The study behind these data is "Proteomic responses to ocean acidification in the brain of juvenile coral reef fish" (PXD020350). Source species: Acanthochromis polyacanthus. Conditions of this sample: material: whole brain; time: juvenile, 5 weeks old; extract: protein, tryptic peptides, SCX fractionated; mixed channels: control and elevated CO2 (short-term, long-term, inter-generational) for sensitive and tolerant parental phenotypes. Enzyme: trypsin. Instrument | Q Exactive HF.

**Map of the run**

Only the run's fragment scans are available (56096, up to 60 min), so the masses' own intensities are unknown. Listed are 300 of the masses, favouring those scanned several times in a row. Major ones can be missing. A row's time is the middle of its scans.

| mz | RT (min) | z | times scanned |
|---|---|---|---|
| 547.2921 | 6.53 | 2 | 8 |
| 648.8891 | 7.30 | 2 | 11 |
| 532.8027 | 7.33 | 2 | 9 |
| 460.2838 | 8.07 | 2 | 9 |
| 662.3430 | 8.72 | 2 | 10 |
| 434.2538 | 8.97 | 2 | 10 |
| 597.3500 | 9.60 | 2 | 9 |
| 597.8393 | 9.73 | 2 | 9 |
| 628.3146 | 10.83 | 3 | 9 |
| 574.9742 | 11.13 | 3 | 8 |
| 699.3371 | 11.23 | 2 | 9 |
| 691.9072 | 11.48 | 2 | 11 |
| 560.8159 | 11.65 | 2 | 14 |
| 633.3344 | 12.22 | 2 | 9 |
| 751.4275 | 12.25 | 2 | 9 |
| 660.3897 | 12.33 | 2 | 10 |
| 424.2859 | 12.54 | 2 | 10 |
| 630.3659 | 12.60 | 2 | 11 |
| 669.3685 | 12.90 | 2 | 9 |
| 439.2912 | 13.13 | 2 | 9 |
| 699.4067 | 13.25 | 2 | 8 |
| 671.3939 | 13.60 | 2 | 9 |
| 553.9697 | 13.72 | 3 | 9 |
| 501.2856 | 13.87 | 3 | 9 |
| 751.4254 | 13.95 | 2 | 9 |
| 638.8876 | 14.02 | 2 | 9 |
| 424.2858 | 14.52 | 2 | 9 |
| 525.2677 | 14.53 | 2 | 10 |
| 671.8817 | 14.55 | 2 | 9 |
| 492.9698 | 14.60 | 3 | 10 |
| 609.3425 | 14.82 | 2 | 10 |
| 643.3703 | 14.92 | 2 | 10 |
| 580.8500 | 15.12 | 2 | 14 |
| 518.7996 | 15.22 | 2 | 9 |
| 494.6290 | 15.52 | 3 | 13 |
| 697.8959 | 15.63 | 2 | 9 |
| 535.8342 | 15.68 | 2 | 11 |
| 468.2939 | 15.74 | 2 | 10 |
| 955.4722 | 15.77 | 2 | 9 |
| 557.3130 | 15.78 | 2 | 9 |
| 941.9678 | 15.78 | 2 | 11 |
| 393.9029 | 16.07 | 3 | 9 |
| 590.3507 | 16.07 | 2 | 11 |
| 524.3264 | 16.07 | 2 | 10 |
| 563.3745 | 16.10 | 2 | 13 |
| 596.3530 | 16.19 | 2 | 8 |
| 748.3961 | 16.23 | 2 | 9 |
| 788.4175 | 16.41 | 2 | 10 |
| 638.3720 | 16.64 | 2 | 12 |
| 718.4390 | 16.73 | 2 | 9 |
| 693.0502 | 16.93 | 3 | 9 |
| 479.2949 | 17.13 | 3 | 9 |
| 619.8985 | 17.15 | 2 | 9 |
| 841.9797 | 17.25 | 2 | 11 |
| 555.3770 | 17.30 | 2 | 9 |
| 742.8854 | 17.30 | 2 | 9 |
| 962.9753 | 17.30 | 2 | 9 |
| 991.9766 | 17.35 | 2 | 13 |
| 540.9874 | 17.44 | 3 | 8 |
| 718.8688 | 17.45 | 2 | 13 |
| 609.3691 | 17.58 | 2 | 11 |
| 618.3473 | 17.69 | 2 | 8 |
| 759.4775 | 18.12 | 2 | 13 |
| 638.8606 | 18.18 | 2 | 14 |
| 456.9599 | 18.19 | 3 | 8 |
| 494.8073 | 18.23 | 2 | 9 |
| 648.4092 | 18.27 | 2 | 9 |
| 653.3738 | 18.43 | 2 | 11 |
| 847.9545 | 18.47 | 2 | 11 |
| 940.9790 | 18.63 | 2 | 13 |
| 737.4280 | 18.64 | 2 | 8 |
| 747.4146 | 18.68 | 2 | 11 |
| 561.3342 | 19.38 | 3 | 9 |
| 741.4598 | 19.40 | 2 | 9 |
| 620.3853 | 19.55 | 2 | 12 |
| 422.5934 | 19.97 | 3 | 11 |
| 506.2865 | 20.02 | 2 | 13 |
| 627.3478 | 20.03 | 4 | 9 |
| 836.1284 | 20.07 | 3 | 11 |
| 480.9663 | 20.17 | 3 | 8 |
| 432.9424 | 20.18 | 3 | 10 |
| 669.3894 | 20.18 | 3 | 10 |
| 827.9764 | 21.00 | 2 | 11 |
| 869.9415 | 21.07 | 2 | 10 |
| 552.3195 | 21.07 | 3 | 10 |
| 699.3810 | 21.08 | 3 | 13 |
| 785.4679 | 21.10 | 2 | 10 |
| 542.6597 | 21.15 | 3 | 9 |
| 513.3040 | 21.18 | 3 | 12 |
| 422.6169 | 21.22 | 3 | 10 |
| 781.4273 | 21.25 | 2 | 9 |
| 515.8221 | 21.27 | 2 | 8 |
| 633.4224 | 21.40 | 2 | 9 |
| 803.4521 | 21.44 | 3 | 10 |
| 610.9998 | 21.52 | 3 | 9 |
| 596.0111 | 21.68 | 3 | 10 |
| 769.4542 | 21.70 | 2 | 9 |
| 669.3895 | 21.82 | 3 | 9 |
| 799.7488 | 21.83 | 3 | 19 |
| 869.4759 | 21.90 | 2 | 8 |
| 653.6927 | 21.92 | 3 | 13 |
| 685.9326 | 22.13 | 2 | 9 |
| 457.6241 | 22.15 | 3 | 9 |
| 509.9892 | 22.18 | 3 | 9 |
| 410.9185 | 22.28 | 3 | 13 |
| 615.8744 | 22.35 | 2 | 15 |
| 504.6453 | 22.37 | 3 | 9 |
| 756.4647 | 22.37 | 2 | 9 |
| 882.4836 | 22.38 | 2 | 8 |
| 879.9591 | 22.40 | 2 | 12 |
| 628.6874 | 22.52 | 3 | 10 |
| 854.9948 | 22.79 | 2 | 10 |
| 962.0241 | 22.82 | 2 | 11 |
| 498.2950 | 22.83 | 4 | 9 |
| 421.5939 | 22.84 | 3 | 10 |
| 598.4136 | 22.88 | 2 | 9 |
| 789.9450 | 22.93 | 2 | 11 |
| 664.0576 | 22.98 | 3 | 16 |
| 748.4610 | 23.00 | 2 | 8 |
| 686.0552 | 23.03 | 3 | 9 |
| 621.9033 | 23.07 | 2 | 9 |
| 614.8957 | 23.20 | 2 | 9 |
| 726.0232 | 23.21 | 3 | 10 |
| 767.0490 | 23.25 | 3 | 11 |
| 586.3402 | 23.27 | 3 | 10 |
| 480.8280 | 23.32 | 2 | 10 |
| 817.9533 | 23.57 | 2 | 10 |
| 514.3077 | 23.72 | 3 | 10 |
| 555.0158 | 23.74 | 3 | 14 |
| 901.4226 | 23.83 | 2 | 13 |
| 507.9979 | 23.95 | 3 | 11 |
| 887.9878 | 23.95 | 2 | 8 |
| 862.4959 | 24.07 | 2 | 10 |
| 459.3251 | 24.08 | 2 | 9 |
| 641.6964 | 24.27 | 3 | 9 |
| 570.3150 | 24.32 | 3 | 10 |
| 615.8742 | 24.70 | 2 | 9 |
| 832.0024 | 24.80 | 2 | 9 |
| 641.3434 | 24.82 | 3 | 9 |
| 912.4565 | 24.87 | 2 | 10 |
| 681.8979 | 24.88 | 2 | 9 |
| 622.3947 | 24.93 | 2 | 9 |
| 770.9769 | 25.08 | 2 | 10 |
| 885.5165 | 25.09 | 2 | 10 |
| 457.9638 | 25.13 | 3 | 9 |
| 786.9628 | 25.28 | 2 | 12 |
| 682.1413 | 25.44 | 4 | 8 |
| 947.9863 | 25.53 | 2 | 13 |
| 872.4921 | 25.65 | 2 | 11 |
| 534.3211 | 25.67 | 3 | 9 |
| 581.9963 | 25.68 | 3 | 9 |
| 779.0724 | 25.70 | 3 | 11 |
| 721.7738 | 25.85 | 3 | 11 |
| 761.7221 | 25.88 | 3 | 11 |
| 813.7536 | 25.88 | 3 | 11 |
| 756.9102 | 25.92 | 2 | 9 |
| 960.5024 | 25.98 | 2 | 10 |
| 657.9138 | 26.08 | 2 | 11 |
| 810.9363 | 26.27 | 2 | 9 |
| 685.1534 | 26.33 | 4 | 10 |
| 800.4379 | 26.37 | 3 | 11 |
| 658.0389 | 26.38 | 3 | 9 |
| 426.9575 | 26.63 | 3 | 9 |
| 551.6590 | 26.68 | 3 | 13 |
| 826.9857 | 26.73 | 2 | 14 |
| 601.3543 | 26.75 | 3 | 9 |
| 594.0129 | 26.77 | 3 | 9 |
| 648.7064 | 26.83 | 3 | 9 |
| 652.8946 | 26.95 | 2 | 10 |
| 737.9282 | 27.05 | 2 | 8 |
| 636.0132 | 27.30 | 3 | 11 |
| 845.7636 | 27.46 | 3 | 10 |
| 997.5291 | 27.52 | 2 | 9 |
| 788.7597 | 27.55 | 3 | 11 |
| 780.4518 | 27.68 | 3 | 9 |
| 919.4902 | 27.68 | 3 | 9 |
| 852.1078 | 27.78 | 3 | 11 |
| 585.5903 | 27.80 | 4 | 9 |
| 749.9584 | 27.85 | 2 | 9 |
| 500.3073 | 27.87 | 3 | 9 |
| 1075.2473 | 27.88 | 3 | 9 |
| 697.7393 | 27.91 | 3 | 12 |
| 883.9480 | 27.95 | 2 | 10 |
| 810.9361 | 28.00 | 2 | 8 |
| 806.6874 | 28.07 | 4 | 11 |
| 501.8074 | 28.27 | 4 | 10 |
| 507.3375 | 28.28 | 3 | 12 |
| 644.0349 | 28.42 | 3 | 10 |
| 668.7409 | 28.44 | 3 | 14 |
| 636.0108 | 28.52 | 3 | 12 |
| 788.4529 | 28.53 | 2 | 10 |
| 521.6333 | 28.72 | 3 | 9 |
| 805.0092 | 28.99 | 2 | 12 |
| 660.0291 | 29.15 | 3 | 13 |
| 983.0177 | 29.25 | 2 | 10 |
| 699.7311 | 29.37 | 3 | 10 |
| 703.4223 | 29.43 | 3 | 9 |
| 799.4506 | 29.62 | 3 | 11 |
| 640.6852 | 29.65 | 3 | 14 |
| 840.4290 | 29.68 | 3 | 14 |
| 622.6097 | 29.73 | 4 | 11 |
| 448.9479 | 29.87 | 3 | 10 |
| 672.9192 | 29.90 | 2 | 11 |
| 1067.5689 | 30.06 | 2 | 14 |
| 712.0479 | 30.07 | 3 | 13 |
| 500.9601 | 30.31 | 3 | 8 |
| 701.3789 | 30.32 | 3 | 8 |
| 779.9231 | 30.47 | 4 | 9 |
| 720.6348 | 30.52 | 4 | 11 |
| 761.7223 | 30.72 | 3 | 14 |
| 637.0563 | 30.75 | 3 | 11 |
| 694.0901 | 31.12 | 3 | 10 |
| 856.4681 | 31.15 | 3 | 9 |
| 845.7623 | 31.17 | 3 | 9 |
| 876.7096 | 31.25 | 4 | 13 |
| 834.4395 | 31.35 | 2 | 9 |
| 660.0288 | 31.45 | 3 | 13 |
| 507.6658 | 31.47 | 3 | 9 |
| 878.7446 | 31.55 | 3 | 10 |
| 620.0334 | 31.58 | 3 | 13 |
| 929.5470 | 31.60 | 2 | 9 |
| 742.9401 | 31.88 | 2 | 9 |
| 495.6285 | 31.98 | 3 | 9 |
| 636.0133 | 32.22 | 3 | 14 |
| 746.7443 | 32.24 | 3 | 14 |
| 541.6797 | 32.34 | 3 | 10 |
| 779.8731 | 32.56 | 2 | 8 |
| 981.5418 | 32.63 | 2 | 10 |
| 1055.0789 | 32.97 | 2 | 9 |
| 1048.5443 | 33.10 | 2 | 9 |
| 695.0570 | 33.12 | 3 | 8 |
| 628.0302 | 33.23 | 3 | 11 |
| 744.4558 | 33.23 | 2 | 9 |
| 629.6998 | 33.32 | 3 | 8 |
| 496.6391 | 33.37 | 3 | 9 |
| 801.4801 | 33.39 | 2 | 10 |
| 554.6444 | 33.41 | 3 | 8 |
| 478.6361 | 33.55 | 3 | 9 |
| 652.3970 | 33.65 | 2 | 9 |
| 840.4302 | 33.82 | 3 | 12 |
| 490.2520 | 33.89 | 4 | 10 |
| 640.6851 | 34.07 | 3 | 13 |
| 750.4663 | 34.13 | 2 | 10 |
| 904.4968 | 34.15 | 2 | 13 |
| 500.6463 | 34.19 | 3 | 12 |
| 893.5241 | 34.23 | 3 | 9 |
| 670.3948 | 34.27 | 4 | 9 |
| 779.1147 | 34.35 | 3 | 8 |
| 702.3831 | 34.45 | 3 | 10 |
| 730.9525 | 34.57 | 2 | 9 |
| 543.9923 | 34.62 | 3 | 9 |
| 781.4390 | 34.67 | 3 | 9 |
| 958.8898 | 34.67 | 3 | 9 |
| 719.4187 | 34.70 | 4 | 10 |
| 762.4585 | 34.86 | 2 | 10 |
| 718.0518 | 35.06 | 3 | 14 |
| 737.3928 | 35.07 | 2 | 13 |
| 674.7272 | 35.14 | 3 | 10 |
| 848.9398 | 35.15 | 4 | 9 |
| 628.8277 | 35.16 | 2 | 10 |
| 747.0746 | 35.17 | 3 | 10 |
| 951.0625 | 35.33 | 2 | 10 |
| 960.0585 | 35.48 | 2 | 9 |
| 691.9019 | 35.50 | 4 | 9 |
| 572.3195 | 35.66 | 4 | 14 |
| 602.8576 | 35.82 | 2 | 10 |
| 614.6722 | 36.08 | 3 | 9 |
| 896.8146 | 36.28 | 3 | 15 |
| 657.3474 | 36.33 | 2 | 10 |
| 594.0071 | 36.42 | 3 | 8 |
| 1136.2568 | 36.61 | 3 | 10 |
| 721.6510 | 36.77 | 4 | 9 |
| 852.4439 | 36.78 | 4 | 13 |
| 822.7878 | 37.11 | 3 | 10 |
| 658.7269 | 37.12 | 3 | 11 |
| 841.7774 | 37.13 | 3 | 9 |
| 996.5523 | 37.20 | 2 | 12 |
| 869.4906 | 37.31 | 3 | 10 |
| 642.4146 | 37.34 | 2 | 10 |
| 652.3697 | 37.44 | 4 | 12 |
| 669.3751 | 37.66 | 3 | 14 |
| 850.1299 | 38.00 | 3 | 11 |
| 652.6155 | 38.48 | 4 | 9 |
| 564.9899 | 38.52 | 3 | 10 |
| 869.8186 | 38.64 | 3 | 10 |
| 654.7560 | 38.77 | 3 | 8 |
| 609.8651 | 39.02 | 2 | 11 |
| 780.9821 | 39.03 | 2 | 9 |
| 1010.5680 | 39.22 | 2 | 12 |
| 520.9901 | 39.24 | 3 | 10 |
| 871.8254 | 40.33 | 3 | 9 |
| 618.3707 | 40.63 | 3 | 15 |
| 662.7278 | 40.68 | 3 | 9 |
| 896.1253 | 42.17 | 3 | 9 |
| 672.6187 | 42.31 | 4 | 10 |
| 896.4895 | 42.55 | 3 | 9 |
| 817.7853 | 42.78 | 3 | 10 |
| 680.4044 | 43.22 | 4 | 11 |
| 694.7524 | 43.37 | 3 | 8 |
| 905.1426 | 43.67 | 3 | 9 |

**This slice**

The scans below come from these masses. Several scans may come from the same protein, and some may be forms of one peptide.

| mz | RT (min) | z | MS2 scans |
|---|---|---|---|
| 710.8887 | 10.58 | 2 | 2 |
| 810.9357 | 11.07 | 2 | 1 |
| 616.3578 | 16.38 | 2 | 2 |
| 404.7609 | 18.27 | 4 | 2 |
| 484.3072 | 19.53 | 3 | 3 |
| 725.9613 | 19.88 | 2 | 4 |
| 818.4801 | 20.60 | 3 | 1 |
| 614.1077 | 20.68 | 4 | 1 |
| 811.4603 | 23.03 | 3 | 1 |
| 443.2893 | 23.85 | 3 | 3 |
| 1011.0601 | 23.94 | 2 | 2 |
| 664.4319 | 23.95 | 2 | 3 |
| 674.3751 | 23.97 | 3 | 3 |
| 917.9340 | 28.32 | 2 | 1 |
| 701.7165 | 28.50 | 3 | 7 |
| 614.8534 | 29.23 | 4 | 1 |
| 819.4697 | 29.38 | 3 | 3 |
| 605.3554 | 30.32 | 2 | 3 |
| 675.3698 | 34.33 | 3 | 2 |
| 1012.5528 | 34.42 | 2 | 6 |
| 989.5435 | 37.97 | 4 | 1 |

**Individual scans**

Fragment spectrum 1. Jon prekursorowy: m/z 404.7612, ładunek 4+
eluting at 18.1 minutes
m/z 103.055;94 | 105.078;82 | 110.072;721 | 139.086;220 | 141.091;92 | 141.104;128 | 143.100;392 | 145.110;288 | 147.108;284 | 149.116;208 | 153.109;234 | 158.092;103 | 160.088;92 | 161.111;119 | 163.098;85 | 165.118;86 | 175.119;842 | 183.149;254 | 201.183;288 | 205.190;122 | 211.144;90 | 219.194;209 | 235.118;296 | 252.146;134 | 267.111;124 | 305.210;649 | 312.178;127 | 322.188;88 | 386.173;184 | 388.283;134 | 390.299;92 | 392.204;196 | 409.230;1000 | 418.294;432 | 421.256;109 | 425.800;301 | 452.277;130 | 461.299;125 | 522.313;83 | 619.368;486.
Best hit: (+304.21)-IK(+304.21)FPLPHR
Certainty: 0.99
Competing matches: none in contention
Protein: 60S ribosomal protein L18a (A0A3Q1E980)
Fragment ions:
110.072: imm H
158.092: y1-NH3
175.119: y1
183.149: internal PL-CO
211.144: internal PL
235.118: internal PH
305.210: whole tag
312.178: y2
390.299: a1
392.204: y3-NH3
409.230: y3
418.294: b1
425.800: b2++
522.313: y4
619.368: y5

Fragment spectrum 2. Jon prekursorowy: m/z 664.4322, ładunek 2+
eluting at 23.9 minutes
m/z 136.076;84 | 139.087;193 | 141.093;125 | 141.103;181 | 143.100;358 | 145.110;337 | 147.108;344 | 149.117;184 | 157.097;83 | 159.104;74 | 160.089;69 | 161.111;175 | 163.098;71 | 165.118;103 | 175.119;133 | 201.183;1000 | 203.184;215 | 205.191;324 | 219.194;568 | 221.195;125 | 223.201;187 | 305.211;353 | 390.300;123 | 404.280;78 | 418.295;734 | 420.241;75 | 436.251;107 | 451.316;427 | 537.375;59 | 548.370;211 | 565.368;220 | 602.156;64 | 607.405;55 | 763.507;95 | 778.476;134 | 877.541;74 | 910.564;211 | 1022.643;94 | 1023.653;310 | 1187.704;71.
Best hit: (+304.21)-IFVGGVK(+304.21)
Certainty: 0.98
Competing matches: none in contention
Protein: Heterogeneous nuclear ribonucleoprotein A0 (A0A3Q1ECW1)
Fragment ions:
305.211: whole tag
390.300: a1
418.295: b1
451.316: y1
537.375: a2
565.368: b2
607.405: y3
778.476: b5
877.541: b6
910.564: y6

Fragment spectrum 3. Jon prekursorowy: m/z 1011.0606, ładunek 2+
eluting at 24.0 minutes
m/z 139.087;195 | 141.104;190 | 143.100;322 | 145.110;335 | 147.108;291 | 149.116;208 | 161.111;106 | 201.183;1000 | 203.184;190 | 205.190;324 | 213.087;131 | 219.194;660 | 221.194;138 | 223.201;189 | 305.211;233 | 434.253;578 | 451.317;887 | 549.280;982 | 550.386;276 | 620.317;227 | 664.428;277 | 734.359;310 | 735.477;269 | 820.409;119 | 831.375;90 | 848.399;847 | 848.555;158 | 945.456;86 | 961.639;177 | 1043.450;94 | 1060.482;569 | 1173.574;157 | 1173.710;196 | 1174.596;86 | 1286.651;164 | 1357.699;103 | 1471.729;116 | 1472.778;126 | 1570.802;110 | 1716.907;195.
Best hit: (+304.21)-EDANNPDILANVK(+304.21)
Certainty: 0.99
Competing matches: none in contention
Protein: Heterogeneous nuclear ribonucleoprotein A0 (A0A3Q1ECW1)
Fragment ions:
213.087: internal PD
305.211: whole tag
434.253: b1
451.317: y1
549.280: b2
550.386: y2
620.317: b3
664.428: y3
734.359: b4
820.409: a5
831.375: b5-NH3
848.399: b5
848.555: y5
945.456: b6
961.639: y6
1043.450: b7-NH3
1060.482: b7
1173.574: b8
1173.710: y8
1286.651: b9
1357.699: b10
1471.729: b11
1570.802: b12

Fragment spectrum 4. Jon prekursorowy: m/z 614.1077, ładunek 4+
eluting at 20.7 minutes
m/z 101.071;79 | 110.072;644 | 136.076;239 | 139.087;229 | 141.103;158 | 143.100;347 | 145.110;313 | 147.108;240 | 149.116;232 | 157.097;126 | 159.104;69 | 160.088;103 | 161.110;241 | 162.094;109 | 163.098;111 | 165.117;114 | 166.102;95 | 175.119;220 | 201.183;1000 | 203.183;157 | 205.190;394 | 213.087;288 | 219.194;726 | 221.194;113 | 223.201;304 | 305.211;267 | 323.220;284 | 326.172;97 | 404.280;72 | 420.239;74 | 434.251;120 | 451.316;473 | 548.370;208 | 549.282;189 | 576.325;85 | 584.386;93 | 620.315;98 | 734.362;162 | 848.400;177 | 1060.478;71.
Compared with scan 3, the neutral mass is about 432.30 Da heavier. The peaks in common include scan 3's b1, b2, b3, b4, b5, b7 and y1.
Best hit: (+304.21)-EDANNPDILANVK(+304.21)K(+304.21)
Certainty: 0.99
Competing matches: none in contention
Protein: Heterogeneous nuclear ribonucleoprotein A0 (A0A3Q1ECW1)
Fragment ions:
305.211: whole tag
434.251: b1
451.316: y1
549.282: b2
584.386: y5++
620.315: b3
734.362: b4
848.400: b5
1060.478: b7

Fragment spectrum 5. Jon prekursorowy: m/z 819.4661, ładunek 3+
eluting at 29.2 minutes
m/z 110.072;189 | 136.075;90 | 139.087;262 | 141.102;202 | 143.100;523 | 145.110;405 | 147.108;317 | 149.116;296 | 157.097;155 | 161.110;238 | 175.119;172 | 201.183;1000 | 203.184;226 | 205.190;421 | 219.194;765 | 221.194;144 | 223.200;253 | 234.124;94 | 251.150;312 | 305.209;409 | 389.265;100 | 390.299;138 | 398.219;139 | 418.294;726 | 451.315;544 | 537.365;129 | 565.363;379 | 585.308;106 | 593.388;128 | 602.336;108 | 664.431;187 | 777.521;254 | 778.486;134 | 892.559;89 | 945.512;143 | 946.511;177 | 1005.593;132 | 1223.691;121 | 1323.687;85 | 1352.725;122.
Best hit: (+304.21)-LFVGGLNVETTEDGLRK(+304.21)
Certainty: 0.99
Competing matches: none in contention
Protein: Heterogeneous nuclear ribonucleoprotein A0 (A0A3Q1ECW1)
Fragment ions:
305.209: whole tag
389.265: y4++
390.299: a1
418.294: b1
451.315: y1
537.365: a2
565.363: b2
664.431: b3
777.521: y4
778.486: b5
892.559: y5
946.511: y15++
1005.593: b7
1223.691: y8
1352.725: y9

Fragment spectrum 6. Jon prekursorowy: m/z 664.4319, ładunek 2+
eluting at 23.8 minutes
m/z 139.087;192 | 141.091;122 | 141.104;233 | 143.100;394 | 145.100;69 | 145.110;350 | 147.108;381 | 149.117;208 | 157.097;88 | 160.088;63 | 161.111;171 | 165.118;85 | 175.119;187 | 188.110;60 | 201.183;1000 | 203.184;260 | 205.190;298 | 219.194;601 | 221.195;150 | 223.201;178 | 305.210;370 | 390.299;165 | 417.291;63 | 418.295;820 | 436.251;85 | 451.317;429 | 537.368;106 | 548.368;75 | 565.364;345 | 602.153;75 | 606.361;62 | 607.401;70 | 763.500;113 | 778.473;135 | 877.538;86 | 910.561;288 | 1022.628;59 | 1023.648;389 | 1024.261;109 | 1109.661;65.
The same precursor as scan 2 and at about the same time. Shared peaks include scan 2's b1, b2, b5, b6, y1, y3 and y6.
Best hit: (+304.21)-IFVGGVK(+304.21)
Certainty: 0.98
Competing matches: none in contention
Protein: Heterogeneous nuclear ribonucleoprotein A0 (A0A3Q1ECW1)
Fragment ions:
305.210: whole tag
390.299: a1
418.295: b1
451.317: y1
537.368: a2
565.364: b2
607.401: y3
763.500: y5
778.473: b5
877.538: b6
910.561: y6

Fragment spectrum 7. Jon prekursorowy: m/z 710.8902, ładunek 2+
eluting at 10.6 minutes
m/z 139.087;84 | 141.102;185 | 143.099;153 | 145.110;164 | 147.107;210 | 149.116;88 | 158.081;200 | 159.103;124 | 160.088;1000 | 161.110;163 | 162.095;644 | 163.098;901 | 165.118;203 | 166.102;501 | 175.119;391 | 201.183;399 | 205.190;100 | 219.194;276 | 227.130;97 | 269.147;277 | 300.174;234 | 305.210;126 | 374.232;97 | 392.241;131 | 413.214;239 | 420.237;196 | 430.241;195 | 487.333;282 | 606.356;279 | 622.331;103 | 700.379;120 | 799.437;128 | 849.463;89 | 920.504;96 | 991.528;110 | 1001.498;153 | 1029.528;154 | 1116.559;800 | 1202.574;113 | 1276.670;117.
Best hit: (+304.21)-STEVQAAPGTR
Certainty: 0.99
Competing matches: none in contention
Protein: Sperm associated antigen 9a (A0A3Q1FVB8)
Fragment ions:
175.119: y1
305.210: whole tag
392.241: b1
413.214: y4-NH3
430.241: y4
622.331: b3
700.379: y7
799.437: y8
849.463: b5
920.504: b6
991.528: b7
1029.528: y10

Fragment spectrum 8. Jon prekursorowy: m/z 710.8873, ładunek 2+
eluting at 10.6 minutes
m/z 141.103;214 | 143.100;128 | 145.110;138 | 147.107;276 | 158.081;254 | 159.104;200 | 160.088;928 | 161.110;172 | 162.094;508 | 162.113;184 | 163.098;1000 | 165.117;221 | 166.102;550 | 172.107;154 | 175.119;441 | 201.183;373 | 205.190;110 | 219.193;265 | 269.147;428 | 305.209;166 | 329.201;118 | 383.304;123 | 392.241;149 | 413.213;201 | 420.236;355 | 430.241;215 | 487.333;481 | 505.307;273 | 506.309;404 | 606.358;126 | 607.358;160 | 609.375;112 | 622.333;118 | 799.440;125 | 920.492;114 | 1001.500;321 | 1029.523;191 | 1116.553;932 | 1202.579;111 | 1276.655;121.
Same precursor as scan 7 and at about the same time. The peaks in common include that scan's b1, b3, b6, y1, y4, y8 and y10.
Best hit: (+304.21)-STEVQAAPGTR
Certainty: 0.90
Competing matches: none in contention
Protein: Sperm associated antigen 9a (A0A3Q1FVB8)
Fragment ions:
175.119: y1
305.209: whole tag
392.241: b1
413.213: y4-NH3
430.241: y4
622.333: b3
799.440: y8
920.492: b6
1029.523: y10

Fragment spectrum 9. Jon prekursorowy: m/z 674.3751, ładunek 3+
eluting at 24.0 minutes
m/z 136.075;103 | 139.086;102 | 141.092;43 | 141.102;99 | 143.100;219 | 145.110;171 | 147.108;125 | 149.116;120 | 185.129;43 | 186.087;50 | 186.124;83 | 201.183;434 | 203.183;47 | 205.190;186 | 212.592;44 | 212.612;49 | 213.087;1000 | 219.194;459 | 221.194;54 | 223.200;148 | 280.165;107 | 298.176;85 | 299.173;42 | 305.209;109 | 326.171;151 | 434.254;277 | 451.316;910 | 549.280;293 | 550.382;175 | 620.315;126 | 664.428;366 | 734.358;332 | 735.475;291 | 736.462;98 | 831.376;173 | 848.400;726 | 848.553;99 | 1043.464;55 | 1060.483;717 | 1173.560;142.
The same neutral mass as scan 3, at another charge and at about the same time. The peaks in common include scan 3's b4, b5, b7, b8, y1, y2, y3 and y5.
Best hit: (+304.21)-EDANNPDILANVK(+304.21)
Certainty: 0.99
Competing matches: none in contention
Protein: Heterogeneous nuclear ribonucleoprotein A0 (A0A3Q1ECW1)
Fragment ions:
185.129: internal LA
186.087: internal AN
213.087: internal PD
305.209: whole tag
326.171: internal PDI
434.254: b1
451.316: y1
549.280: b2
550.382: y2
620.315: b3
664.428: y3
734.358: b4
831.376: b5-NH3
848.400: b5
848.553: y5
1043.464: b7-NH3
1060.483: b7
1173.560: b8

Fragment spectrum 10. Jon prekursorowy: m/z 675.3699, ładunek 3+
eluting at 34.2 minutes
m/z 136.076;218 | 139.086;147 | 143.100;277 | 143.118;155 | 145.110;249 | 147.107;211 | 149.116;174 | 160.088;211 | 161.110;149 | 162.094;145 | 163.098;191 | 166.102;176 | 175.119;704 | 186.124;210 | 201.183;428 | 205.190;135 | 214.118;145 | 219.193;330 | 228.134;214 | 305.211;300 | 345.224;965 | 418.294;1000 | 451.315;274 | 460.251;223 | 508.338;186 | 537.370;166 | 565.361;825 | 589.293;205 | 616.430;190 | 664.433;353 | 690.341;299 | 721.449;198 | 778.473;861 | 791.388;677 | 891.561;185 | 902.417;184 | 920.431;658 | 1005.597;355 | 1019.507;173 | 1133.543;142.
Against scan 5, the neutral mass is about 432.29 Da lighter. The peaks in common include scan 5's b1, b2, b3, b5 and b7. Shifted by that mass: scan 5's y4 to 345.224 (y3 here), y8 to 791.388 (y7 here), y9 to 920.431 (y8 here).
Best hit: (+304.21)-LFVGGLNVETTEDGLR
Certainty: 0.99
Competing matches: none in contention
Protein: Heterogeneous nuclear ribonucleoprotein A0 (A0A3Q1ECW1)
Fragment ions:
175.119: y1
186.124: internal NV-CO
214.118: internal NV
228.134: internal LN
305.211: whole tag
345.224: y3
418.294: b1
460.251: y4
537.370: a2
565.361: b2
589.293: y5
664.433: b3
690.341: y6
721.449: b4
778.473: b5
791.388: y7
891.561: b6
902.417: y8-H2O
920.431: y8
1005.597: b7
1019.507: y9
1133.543: y10

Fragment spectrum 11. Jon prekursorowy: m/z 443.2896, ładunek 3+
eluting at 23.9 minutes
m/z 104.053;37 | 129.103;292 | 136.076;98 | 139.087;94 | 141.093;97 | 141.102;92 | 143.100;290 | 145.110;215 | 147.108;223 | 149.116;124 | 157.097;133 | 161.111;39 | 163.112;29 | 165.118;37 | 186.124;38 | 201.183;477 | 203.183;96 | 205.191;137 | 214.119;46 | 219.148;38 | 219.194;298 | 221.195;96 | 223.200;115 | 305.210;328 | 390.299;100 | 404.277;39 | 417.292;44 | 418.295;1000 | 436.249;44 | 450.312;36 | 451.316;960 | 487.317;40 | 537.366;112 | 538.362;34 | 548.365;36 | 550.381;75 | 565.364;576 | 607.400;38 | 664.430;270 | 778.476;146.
The same neutral mass as scan 6, in a different charge state and at about the same time. Shared peaks include scan 6's b1, b2, b5, y1 and y3.
Best hit: (+304.21)-IFVGGVK(+304.21)
Certainty: 0.99
Competing matches: none in contention
Protein: Heterogeneous nuclear ribonucleoprotein A0 (A0A3Q1ECW1)
Fragment ions:
129.103: internal VG-CO
157.097: internal VG
214.119: internal VGG
305.210: whole tag
390.299: a1
418.295: b1
451.316: y1
537.366: a2
550.381: y2
565.364: b2
607.400: y3
664.430: b3
778.476: b5

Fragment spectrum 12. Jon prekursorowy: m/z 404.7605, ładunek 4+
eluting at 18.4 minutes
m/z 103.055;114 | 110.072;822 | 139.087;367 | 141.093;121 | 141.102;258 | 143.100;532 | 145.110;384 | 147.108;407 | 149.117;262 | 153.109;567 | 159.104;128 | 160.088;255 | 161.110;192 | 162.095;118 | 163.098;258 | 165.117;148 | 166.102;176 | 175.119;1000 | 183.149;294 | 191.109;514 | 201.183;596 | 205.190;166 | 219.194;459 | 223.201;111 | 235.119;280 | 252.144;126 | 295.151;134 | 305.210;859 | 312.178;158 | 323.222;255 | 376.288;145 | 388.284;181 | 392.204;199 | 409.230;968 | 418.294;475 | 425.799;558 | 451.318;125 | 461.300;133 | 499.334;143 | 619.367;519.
Same precursor as scan 1 and at about the same time. Recurring here: that scan's b1, b2++, y1, y2, y3 and y5.
Best hit: (+304.21)-IK(+304.21)FPLPHR
Certainty: 0.99
Competing matches: none in contention
Protein: 60S ribosomal protein L18a (A0A3Q1E980)
Fragment ions:
110.072: imm H
175.119: y1
295.151: y2-NH3
305.210: whole tag
312.178: y2
392.204: y3-NH3
409.230: y3
418.294: b1
425.799: b2++
499.334: b3++
619.367: y5

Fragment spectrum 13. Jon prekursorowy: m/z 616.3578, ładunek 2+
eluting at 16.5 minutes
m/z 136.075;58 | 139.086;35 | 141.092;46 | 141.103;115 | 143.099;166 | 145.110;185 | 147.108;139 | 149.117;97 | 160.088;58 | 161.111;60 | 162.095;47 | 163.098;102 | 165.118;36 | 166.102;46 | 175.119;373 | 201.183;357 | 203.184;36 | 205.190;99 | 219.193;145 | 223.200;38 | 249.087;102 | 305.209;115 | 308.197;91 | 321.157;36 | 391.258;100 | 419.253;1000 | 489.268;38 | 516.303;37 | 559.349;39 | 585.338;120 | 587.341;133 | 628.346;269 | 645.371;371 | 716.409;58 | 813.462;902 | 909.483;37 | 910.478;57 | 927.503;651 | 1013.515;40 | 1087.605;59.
Best hit: (+304.21)-NPAPPLYR
Certainty: 0.90
Competing matches: none in contention
Protein: 60S ribosomal protein L18a (A0A3Q1E980)
Fragment ions:
136.075: imm Y
175.119: y1
308.197: internal PPL
321.157: y2-NH3
391.258: a1
419.253: b1
516.303: b2
559.349: a3
587.341: b3
628.346: y5-NH3
645.371: y5
716.409: y6
813.462: y7

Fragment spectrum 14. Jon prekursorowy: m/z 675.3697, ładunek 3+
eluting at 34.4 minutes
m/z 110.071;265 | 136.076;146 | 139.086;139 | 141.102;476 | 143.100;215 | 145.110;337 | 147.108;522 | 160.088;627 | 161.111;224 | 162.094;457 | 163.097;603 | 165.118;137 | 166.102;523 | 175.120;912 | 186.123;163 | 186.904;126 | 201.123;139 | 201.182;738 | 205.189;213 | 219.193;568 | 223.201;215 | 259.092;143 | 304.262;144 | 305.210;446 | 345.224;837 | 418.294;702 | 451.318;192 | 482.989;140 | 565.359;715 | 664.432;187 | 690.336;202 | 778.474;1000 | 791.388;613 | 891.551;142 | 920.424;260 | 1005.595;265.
The same precursor as scan 10 and at about the same time. Shared peaks include that scan's b5, b6, b7, y1, y3, y6, y7 and y8.
Best hit: (+304.21)-LFVGGLNVETTEDGLR
Certainty: 0.99
Competing matches: none in contention
Protein: Heterogeneous nuclear ribonucleoprotein A0 (A0A3Q1ECW1)
Fragment ions:
175.120: y1
305.210: whole tag
345.224: y3
418.294: b1
565.359: b2
664.432: b3
690.336: y6
778.474: b5
791.388: y7
891.551: b6
920.424: y8
1005.595: b7

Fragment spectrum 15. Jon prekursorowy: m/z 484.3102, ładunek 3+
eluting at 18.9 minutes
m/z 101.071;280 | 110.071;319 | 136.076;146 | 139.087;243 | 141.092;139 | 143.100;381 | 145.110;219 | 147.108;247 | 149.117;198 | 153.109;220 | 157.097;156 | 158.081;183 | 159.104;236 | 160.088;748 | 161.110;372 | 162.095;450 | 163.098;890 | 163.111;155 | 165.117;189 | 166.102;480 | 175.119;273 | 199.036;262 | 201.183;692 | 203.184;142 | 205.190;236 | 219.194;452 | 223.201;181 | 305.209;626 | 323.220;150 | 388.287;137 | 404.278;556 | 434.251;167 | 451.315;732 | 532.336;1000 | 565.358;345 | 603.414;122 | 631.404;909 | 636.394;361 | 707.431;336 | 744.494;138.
Best hit: (+304.21)-VQVIAANK(+304.21)
Certainty: 0.99
Competing matches: none in contention
Protein: 60S ribosomal protein L18a (A0A3Q1E980)
Fragment ions:
101.071: imm Q
305.209: whole tag
404.278: b1
451.315: y1
532.336: b2
565.358: y2
603.414: a3
631.404: b3
636.394: y3
707.431: y4
744.494: b4

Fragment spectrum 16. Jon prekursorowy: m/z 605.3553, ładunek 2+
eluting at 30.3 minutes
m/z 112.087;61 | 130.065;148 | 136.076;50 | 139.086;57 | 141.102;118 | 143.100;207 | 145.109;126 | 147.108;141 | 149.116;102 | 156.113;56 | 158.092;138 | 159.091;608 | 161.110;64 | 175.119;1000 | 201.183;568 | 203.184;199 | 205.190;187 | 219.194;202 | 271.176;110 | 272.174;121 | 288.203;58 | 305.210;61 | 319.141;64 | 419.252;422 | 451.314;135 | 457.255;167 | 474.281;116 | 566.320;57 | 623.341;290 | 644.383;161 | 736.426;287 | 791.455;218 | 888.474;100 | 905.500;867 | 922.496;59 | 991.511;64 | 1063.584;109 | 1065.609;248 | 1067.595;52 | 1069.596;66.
Best hit: (+304.21)-NFGIWLR
Certainty: 0.99
Competing matches: none in contention
Protein: 60S ribosomal protein L18a (A0A3Q1E980)
Fragment ions:
112.087: imm R-NH3
158.092: y1-NH3
159.091: imm W
175.119: y1
271.176: y2-NH3
288.203: y2
305.210: whole tag
419.252: b1
457.255: y3-NH3
474.281: y3
566.320: b2
623.341: b3
644.383: y5
736.426: b4
791.455: y6
922.496: b5

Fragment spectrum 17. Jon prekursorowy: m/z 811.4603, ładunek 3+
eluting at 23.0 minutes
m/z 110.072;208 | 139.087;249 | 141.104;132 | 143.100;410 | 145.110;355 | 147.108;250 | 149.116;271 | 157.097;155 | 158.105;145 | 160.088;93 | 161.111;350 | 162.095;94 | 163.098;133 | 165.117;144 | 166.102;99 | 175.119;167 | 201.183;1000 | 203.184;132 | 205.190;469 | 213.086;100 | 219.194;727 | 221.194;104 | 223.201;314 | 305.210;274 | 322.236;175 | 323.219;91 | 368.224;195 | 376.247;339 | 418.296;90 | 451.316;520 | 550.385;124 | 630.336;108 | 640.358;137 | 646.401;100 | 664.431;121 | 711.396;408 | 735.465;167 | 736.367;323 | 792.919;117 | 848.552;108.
Against scan 3, the neutral mass is about 411.25 Da heavier. The peaks in common include scan 3's y1, y2, y3 and y5.
Best hit: (+304.21)-AIAREDANNPDILANVK(+304.21)
Certainty: 0.99
Competing matches: none in contention
Protein: Heterogeneous nuclear ribonucleoprotein A0 (A0A3Q1ECW1)
Fragment ions:
305.210: whole tag
376.247: b1
451.316: y1
550.385: y2
630.336: b9++
664.431: y3
735.465: y4
736.367: b11++
792.919: b12++
848.552: y5

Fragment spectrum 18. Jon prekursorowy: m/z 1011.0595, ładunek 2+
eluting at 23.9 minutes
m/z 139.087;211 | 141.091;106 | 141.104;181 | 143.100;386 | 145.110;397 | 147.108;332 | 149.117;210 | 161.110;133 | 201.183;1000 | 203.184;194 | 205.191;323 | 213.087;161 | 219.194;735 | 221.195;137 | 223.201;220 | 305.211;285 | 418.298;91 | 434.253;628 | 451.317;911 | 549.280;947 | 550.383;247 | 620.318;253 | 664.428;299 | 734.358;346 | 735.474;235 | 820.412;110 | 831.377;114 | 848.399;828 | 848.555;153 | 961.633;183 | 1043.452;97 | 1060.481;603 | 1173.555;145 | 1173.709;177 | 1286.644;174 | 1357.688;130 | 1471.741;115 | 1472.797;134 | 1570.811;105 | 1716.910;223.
The same neutral mass as scan 9, in a different charge state and at about the same time. Recurring here: scan 9's b4, b5, b7, b8, y1, y2, y3 and y5.
Best hit: (+304.21)-EDANNPDILANVK(+304.21)
Certainty: 0.99
Competing matches: none in contention
Protein: Heterogeneous nuclear ribonucleoprotein A0 (A0A3Q1ECW1)
Fragment ions:
213.087: internal PD
305.211: whole tag
434.253: b1
451.317: y1
549.280: b2
550.383: y2
620.318: b3
664.428: y3
734.358: b4
735.474: y4
820.412: a5
831.377: b5-NH3
848.399: b5
848.555: y5
961.633: y6
1043.452: b7-NH3
1060.481: b7
1173.555: b8
1173.709: y8
1286.644: b9
1357.688: b10
1471.741: b11
1570.811: b12

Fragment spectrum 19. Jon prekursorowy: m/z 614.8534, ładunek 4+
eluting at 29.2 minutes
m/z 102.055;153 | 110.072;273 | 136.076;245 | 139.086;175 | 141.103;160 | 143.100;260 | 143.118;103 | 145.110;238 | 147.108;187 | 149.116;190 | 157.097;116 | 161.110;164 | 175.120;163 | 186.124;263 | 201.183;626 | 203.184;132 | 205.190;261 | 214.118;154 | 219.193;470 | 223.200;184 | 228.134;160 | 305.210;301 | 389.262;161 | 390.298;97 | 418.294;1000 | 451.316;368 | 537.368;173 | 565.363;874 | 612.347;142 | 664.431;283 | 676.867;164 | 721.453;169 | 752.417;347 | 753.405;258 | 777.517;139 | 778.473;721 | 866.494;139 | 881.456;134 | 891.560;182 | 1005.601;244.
The same neutral mass as scan 5, in a different charge state and at about the same time. Recurring here: scan 5's b1, b2, b3, b5, b7, y1, y4 and y4++.
Best hit: (+304.21)-LFVGGLNVETTEDGLRK(+304.21)
Certainty: 0.99
Competing matches: none in contention
Protein: Heterogeneous nuclear ribonucleoprotein A0 (A0A3Q1ECW1)
Fragment ions:
102.055: imm E
157.097: internal VG
186.124: internal NV-CO
214.118: internal NV
228.134: internal LN
305.210: whole tag
389.262: y4++
390.298: a1
418.294: b1
451.316: y1
537.368: a2
565.363: b2
612.347: y8++
664.431: b3
676.867: y9++
721.453: b4
777.517: y4
778.473: b5
891.560: b6
1005.601: b7

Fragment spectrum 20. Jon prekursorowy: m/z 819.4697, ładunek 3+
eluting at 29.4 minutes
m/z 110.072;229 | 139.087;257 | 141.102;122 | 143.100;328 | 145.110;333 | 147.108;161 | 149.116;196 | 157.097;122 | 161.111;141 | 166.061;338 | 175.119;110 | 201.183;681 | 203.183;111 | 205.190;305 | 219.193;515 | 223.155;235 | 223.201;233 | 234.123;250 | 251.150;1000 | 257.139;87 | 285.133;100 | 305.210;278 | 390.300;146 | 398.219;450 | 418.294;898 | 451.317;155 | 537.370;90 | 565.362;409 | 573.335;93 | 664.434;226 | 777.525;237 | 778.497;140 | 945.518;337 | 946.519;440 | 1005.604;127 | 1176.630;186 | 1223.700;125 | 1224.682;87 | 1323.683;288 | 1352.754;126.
The same neutral mass as scan 19, at another charge and at about the same time. The peaks in common include that scan's b1, b2, b3, b7, y1 and y4.
Best hit: (+304.21)-LFVGGLNVETTEDGLRK(+304.21)
Certainty: 0.99
Competing matches: none in contention
Protein: Heterogeneous nuclear ribonucleoprotein A0 (A0A3Q1ECW1)
Fragment ions:
390.300: a1
418.294: b1
451.317: y1
537.370: a2
565.362: b2
664.434: b3
777.525: y4
946.519: y15++
1005.604: b7
1223.700: y8
1352.754: y9

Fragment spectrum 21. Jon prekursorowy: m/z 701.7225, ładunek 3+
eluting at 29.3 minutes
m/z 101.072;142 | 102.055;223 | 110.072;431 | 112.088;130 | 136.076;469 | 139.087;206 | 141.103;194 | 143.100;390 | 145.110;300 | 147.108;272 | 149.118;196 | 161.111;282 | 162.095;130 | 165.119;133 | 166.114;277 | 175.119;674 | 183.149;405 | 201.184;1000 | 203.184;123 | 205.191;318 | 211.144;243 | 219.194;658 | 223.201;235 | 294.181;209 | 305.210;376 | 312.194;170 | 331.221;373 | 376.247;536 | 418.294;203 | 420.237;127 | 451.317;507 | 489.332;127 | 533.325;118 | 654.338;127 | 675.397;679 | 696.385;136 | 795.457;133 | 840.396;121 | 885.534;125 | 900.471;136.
Best hit: (+304.21)-ALGEPITLFGEGPADRR
Certainty: 0.90
Competing matches: none in contention
Protein: Pre-mRNA splicing tri-snRNP complex factor PRPF4 (A0A3Q1GEI1)
Fragment ions:
102.055: imm E
112.088: imm R-NH3
166.114: y2++
175.119: y1
294.181: internal PIT-H2O
305.210: whole tag
312.194: internal PIT
331.221: y2
376.247: b1
489.332: b2
654.338: y6-NH3
675.397: b4
840.396: y8-NH3
885.534: b6

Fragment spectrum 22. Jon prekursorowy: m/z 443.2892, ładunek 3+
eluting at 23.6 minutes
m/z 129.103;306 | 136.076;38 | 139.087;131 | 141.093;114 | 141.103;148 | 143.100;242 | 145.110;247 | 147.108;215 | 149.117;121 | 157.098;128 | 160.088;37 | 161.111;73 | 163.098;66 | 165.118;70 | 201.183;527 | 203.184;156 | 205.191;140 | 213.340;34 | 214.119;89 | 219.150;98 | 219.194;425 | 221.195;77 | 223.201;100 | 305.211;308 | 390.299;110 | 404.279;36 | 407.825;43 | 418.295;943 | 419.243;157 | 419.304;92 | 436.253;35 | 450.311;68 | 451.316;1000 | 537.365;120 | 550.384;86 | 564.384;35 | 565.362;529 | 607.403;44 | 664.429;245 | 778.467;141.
The same precursor as scan 11 and at about the same time. Recurring here: scan 11's b1, b2, b3, b5, y1, y2 and y3.
Best hit: (+304.21)-IFVGGVK(+304.21)
Certainty: 0.99
Competing matches: none in contention
Protein: Heterogeneous nuclear ribonucleoprotein A0 (A0A3Q1ECW1)
Fragment ions:
129.103: internal VG-CO
157.098: internal VG
214.119: internal VGG
305.211: whole tag
390.299: a1
418.295: b1
451.316: y1
537.365: a2
550.384: y2
565.362: b2
607.403: y3
664.429: b3
778.467: b5

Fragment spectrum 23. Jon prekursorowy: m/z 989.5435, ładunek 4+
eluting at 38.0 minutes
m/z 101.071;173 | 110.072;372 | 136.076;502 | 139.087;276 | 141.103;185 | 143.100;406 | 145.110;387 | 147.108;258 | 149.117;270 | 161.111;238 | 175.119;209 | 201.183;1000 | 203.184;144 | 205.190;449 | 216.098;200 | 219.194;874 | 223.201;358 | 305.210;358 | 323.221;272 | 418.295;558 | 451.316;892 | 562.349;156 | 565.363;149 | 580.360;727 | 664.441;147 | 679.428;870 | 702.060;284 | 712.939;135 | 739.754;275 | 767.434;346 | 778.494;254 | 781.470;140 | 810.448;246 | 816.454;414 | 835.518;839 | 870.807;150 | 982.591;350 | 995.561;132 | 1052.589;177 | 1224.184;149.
Best hit: (+304.21)-IFVGGVK(+304.21)DHIEADNLTEYFSQFGVVEK(+304.21) as its M+1 isotope
Certainty: 0.98
Competing matches: none in contention
Protein: Heterogeneous nuclear ribonucleoprotein A0 (A0A3Q1ECW1)
Fragment ions:
101.071: imm Q
110.072: imm H
136.076: imm Y
216.098: internal SQ
305.210: whole tag
418.295: b1
451.316: y1
562.349: y2-H2O
565.363: b2
580.360: y2
664.441: b3
679.428: y3
702.060: b14+++
712.939: b8++
739.754: b15+++
778.494: y4
781.470: b9++
816.454: b17+++
835.518: y5
870.807: b18+++
982.591: y6
995.561: b13++
1052.589: b14++
1224.184: b17++

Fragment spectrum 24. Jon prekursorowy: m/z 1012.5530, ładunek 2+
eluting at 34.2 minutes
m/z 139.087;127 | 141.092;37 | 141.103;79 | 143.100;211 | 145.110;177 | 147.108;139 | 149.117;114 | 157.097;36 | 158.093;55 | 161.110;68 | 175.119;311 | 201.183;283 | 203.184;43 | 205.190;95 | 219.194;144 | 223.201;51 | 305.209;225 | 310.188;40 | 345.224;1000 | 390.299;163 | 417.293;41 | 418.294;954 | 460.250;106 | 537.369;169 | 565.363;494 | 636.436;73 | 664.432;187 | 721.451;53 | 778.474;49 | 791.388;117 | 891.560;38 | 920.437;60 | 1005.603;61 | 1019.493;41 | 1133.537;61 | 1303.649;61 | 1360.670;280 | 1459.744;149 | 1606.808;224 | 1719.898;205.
Same neutral mass as scan 10, at another charge and at about the same time. The peaks in common include that scan's b7, y1, y3, y4, y7, y8, y9 and y10.
Best hit: (+304.21)-LFVGGLNVETTEDGLR
Certainty: 0.99
Competing matches: none in contention
Protein: Heterogeneous nuclear ribonucleoprotein A0 (A0A3Q1ECW1)
Fragment ions:
157.097: internal VG
158.093: y1-NH3
175.119: y1
345.224: y3
390.299: a1
418.294: b1
460.250: y4
537.369: a2
565.363: b2
636.436: a3
664.432: b3
721.451: b4
778.474: b5
791.388: y7
891.560: b6
920.437: y8
1005.603: b7
1019.493: y9
1133.537: y10
1303.649: y12
1360.670: y13
1459.744: y14
1606.808: y15

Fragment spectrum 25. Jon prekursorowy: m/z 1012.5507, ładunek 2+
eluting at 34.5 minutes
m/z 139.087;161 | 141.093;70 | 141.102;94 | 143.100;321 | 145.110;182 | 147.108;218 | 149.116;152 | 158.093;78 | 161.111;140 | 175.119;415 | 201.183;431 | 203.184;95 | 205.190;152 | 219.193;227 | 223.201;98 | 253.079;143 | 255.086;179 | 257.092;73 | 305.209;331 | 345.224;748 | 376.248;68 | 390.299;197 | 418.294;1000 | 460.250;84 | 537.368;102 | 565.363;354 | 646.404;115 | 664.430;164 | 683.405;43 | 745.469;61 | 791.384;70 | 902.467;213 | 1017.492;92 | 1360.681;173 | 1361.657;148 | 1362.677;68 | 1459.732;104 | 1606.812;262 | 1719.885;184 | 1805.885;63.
Same neutral mass as scan 14, at another charge and at about the same time. The peaks in common include that scan's b1, b2, b3, y1, y3 and y7.
Best hit: (+304.21)-LFVGGLNVETTEDGLR
Certainty: 0.90
Competing matches: none in contention
Protein: Heterogeneous nuclear ribonucleoprotein A0 (A0A3Q1ECW1)
Fragment ions:
158.093: y1-NH3
175.119: y1
305.209: whole tag
345.224: y3
390.299: a1
418.294: b1
460.250: y4
537.368: a2
565.363: b2
664.430: b3
791.384: y7
1360.681: y13
1459.732: y14
1606.812: y15
1719.885: b14-NH3

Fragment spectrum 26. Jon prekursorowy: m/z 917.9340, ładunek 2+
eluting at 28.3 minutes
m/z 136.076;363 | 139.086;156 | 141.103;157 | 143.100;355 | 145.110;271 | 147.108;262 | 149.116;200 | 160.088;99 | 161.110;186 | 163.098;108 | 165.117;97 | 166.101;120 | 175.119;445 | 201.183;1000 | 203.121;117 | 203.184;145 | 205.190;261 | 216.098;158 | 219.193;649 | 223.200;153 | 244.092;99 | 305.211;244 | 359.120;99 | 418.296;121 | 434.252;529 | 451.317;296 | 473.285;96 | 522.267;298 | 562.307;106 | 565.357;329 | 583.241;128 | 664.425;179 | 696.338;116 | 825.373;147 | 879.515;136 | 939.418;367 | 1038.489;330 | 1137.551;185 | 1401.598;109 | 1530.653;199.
Best hit: (+304.21)-EQSSISMMDEFAR
Certainty: 0.90
Competing matches: none in contention
Protein: Guided entry of tail-anchored proteins factor 1 (A0A3Q1GD22)
Fragment ions:
175.119: y1
305.211: whole tag
434.252: b1
522.267: y4
562.307: b2
1401.598: y12

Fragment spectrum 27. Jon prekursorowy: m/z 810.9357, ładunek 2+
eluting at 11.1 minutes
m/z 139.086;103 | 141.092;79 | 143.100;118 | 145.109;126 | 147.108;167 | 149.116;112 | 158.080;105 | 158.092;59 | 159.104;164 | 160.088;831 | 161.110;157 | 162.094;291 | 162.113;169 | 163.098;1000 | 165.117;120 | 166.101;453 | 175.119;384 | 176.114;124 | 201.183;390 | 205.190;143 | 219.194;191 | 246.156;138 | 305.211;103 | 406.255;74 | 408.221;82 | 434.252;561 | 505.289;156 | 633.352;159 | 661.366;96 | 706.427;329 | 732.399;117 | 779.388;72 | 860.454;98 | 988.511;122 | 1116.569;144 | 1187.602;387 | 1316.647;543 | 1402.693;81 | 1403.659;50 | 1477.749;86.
Best hit: (+304.21)-EAQQQASASQLR
Certainty: 0.99
Competing matches: none in contention
Protein: Transcription factor binding to IGHM enhancer 3b (A0A3Q1HH80)
Fragment ions:
158.092: y1-NH3
175.119: y1
305.211: whole tag
406.255: a1
434.252: b1
505.289: b2
633.352: b3
661.366: y6
732.399: y7
860.454: y8
988.511: y9
1116.569: y10
1187.602: y11
1316.647: b10-NH3

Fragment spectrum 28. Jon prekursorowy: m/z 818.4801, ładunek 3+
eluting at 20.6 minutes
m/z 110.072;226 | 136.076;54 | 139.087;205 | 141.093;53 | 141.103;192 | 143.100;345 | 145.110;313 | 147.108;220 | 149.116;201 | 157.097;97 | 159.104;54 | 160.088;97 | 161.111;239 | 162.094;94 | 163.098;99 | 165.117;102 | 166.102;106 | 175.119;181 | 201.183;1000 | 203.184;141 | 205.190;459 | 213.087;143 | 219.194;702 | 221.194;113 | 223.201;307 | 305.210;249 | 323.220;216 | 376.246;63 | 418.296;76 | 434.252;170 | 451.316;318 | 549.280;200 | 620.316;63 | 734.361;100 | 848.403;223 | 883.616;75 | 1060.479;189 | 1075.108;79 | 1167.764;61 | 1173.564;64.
The same neutral mass as scan 4, at another charge and at about the same time. The peaks in common include that scan's b1, b2, b3, b4, b5, b7 and y1.
Best hit: (+304.21)-EDANNPDILANVK(+304.21)K(+304.21)
Certainty: 0.90
Competing matches: none in contention
Protein: Heterogeneous nuclear ribonucleoprotein A0 (A0A3Q1ECW1)
Fragment ions:
305.210: whole tag
434.252: b1
451.316: y1
549.280: b2
620.316: b3
734.361: b4
848.403: b5
883.616: y2
1060.479: b7
1167.764: y5
1173.564: b8

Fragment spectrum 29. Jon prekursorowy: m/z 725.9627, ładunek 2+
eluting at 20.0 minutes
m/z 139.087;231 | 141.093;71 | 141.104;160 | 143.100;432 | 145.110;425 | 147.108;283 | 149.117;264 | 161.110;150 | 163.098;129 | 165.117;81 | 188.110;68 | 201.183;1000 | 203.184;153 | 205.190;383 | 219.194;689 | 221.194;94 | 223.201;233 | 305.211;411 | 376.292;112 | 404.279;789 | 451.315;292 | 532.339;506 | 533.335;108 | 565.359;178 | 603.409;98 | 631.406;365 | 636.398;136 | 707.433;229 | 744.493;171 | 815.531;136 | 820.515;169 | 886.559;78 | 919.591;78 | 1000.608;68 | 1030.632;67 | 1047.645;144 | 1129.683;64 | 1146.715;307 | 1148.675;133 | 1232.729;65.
The same neutral mass as scan 15, at another charge. The peaks in common include scan 15's b1, b2, b3, b4, y1, y2, y3 and y4.
Best hit: (+304.21)-VQVIAANK(+304.21)
Certainty: 0.99
Competing matches: none in contention
Protein: 60S ribosomal protein L18a (A0A3Q1E980)
Fragment ions:
305.211: whole tag
404.279: b1
451.315: y1
532.339: b2
565.359: y2
603.409: a3
631.406: b3
636.398: y3
707.433: y4
744.493: b4
815.531: b5
820.515: y5
886.559: b6
919.591: y6
1000.608: b7
1047.645: y7

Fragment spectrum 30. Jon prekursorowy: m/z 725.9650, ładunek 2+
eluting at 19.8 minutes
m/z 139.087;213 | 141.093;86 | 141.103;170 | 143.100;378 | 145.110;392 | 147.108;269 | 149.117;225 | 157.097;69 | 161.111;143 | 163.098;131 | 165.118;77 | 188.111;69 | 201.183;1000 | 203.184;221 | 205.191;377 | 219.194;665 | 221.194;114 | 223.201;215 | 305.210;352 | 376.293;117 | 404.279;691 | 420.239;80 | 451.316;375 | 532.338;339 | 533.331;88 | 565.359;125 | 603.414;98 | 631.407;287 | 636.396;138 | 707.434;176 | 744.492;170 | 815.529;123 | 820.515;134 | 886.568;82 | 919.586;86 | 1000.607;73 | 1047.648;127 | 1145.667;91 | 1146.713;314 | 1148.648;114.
The same precursor as scan 29 and at about the same time. Shared peaks include scan 29's b7, y1, y2, y3, y4, y5, y6 and y7.
Best hit: (+304.21)-VQVIAANK(+304.21)
Certainty: 0.99
Competing matches: none in contention
Protein: 60S ribosomal protein L18a (A0A3Q1E980)
Fragment ions:
305.210: whole tag
404.279: b1
451.316: y1
532.338: b2
565.359: y2
603.414: a3
631.407: b3
636.396: y3
707.434: y4
744.492: b4
815.529: b5
820.515: y5
886.568: b6
919.586: y6
1000.607: b7
1047.648: y7

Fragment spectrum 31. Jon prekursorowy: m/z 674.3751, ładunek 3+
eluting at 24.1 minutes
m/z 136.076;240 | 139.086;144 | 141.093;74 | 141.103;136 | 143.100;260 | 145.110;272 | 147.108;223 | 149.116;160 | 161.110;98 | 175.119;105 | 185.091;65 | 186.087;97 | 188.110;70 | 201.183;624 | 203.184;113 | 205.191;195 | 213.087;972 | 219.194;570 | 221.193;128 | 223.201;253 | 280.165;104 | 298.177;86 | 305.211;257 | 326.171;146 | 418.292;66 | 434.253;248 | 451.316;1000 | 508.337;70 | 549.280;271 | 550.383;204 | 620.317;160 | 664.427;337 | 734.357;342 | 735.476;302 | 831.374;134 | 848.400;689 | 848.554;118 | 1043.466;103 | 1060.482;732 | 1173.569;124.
The same precursor as scan 9 and at about the same time. The peaks in common include that scan's b4, b5, b7, b8, y1, y2, y3 and y5.
Best hit: (+304.21)-EDANNPDILANVK(+304.21)
Certainty: 0.99
Competing matches: none in contention
Protein: Heterogeneous nuclear ribonucleoprotein A0 (A0A3Q1ECW1)
Fragment ions:
185.091: internal PD-CO
186.087: internal AN
213.087: internal PD
305.211: whole tag
326.171: internal PDI
434.253: b1
451.316: y1
549.280: b2
550.383: y2
620.317: b3
664.427: y3
734.357: b4
831.374: b5-NH3
848.400: b5
848.554: y5
1043.466: b7-NH3
1060.482: b7
1173.569: b8

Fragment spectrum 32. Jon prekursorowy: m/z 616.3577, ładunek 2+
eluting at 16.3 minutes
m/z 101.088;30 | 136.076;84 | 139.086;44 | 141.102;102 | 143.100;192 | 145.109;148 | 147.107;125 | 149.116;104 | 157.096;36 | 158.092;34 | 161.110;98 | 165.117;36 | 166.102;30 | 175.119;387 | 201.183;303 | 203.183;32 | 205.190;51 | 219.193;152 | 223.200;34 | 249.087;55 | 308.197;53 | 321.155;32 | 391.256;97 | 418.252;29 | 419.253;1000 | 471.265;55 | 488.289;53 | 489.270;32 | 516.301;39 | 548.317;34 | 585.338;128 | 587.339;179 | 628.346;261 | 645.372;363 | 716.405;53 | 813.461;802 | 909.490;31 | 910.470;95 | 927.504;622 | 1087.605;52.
Same precursor as scan 13 and at about the same time. Shared peaks include that scan's b1, b2, b3, y1, y5, y6 and y7.
Best hit: (+304.21)-NPAPPLYR
Certainty: 0.99
Competing matches: none in contention
Protein: 60S ribosomal protein L18a (A0A3Q1E980)
Fragment ions:
136.076: imm Y
158.092: y1-NH3
175.119: y1
308.197: internal PPL
321.155: y2-NH3
391.256: a1
419.253: b1
516.301: b2
548.317: y4
587.339: b3
628.346: y5-NH3
645.372: y5
716.405: y6
813.461: y7

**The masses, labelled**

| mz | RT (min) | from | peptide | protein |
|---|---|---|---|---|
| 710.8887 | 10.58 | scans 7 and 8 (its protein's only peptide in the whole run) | (+304.21)-STEVQAAPGTR | Sperm associated antigen 9a (A0A3Q1FVB8) (rests on one peptide) |
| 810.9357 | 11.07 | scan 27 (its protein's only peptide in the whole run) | (+304.21)-EAQQQASASQLR | Transcription factor binding to IGHM enhancer 3b (A0A3Q1HH80) (rests on one peptide) |
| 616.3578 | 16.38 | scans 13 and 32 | (+304.21)-NPAPPLYR | 60S ribosomal protein L18a (A0A3Q1E980) |
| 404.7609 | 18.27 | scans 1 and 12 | (+304.21)-IK(+304.21)FPLPHR | 60S ribosomal protein L18a (A0A3Q1E980) |
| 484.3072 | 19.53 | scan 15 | (+304.21)-VQVIAANK(+304.21) | 60S ribosomal protein L18a (A0A3Q1E980) |
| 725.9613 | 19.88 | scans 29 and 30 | (+304.21)-VQVIAANK(+304.21) | 60S ribosomal protein L18a (A0A3Q1E980) |
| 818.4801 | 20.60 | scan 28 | (+304.21)-EDANNPDILANVK(+304.21)K(+304.21) | Heterogeneous nuclear ribonucleoprotein A0 (A0A3Q1ECW1) |
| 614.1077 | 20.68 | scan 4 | (+304.21)-EDANNPDILANVK(+304.21)K(+304.21) | Heterogeneous nuclear ribonucleoprotein A0 (A0A3Q1ECW1) |
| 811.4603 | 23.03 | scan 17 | (+304.21)-AIAREDANNPDILANVK(+304.21) | Heterogeneous nuclear ribonucleoprotein A0 (A0A3Q1ECW1) |
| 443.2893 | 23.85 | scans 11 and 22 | (+304.21)-IFVGGVK(+304.21) | Heterogeneous nuclear ribonucleoprotein A0 (A0A3Q1ECW1) |
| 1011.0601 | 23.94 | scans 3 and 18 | (+304.21)-EDANNPDILANVK(+304.21) | Heterogeneous nuclear ribonucleoprotein A0 (A0A3Q1ECW1) |
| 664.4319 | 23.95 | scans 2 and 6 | (+304.21)-IFVGGVK(+304.21) | Heterogeneous nuclear ribonucleoprotein A0 (A0A3Q1ECW1) |
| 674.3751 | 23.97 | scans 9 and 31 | (+304.21)-EDANNPDILANVK(+304.21) | Heterogeneous nuclear ribonucleoprotein A0 (A0A3Q1ECW1) |
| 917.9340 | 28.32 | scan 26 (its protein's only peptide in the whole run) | (+304.21)-EQSSISMMDEFAR | Guided entry of tail-anchored proteins factor 1 (A0A3Q1GD22) (rests on one peptide) |
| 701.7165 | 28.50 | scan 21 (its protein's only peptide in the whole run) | (+304.21)-ALGEPITLFGEGPADRR | Pre-mRNA splicing tri-snRNP complex factor PRPF4 (A0A3Q1GEI1) (rests on one peptide) |
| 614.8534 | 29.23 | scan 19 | (+304.21)-LFVGGLNVETTEDGLRK(+304.21) | Heterogeneous nuclear ribonucleoprotein A0 (A0A3Q1ECW1) |
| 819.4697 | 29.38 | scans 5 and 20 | (+304.21)-LFVGGLNVETTEDGLRK(+304.21) | Heterogeneous nuclear ribonucleoprotein A0 (A0A3Q1ECW1) |
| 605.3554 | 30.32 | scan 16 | (+304.21)-NFGIWLR | 60S ribosomal protein L18a (A0A3Q1E980) |
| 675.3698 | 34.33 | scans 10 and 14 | (+304.21)-LFVGGLNVETTEDGLR | Heterogeneous nuclear ribonucleoprotein A0 (A0A3Q1ECW1) |
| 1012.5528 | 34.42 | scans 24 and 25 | (+304.21)-LFVGGLNVETTEDGLR | Heterogeneous nuclear ribonucleoprotein A0 (A0A3Q1ECW1) |
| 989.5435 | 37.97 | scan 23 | (+304.21)-IFVGGVK(+304.21)DHIEADNLTEYFSQFGVVEK(+304.21) as its M+1 isotope | Heterogeneous nuclear ribonucleoprotein A0 (A0A3Q1ECW1) |

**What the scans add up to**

- Scans 1, 12, 13, 15, 16, 29, 30 and 32: 4 peptides of 60S ribosomal protein L18a (A0A3Q1E980). These scans cover residues 22-29, 77-83, 129-136 and 150-157 of its 176 residues.
- Scans 2, 3, 4, 5, 6, 9, 10, 11, 14, 17, 18, 19, 20, 22, 23, 24, 25, 28 and 31: 7 peptides of Heterogeneous nuclear ribonucleoprotein A0 (A0A3Q1ECW1). These scans cover residues 15-31 and 88-132 of its 306 residues.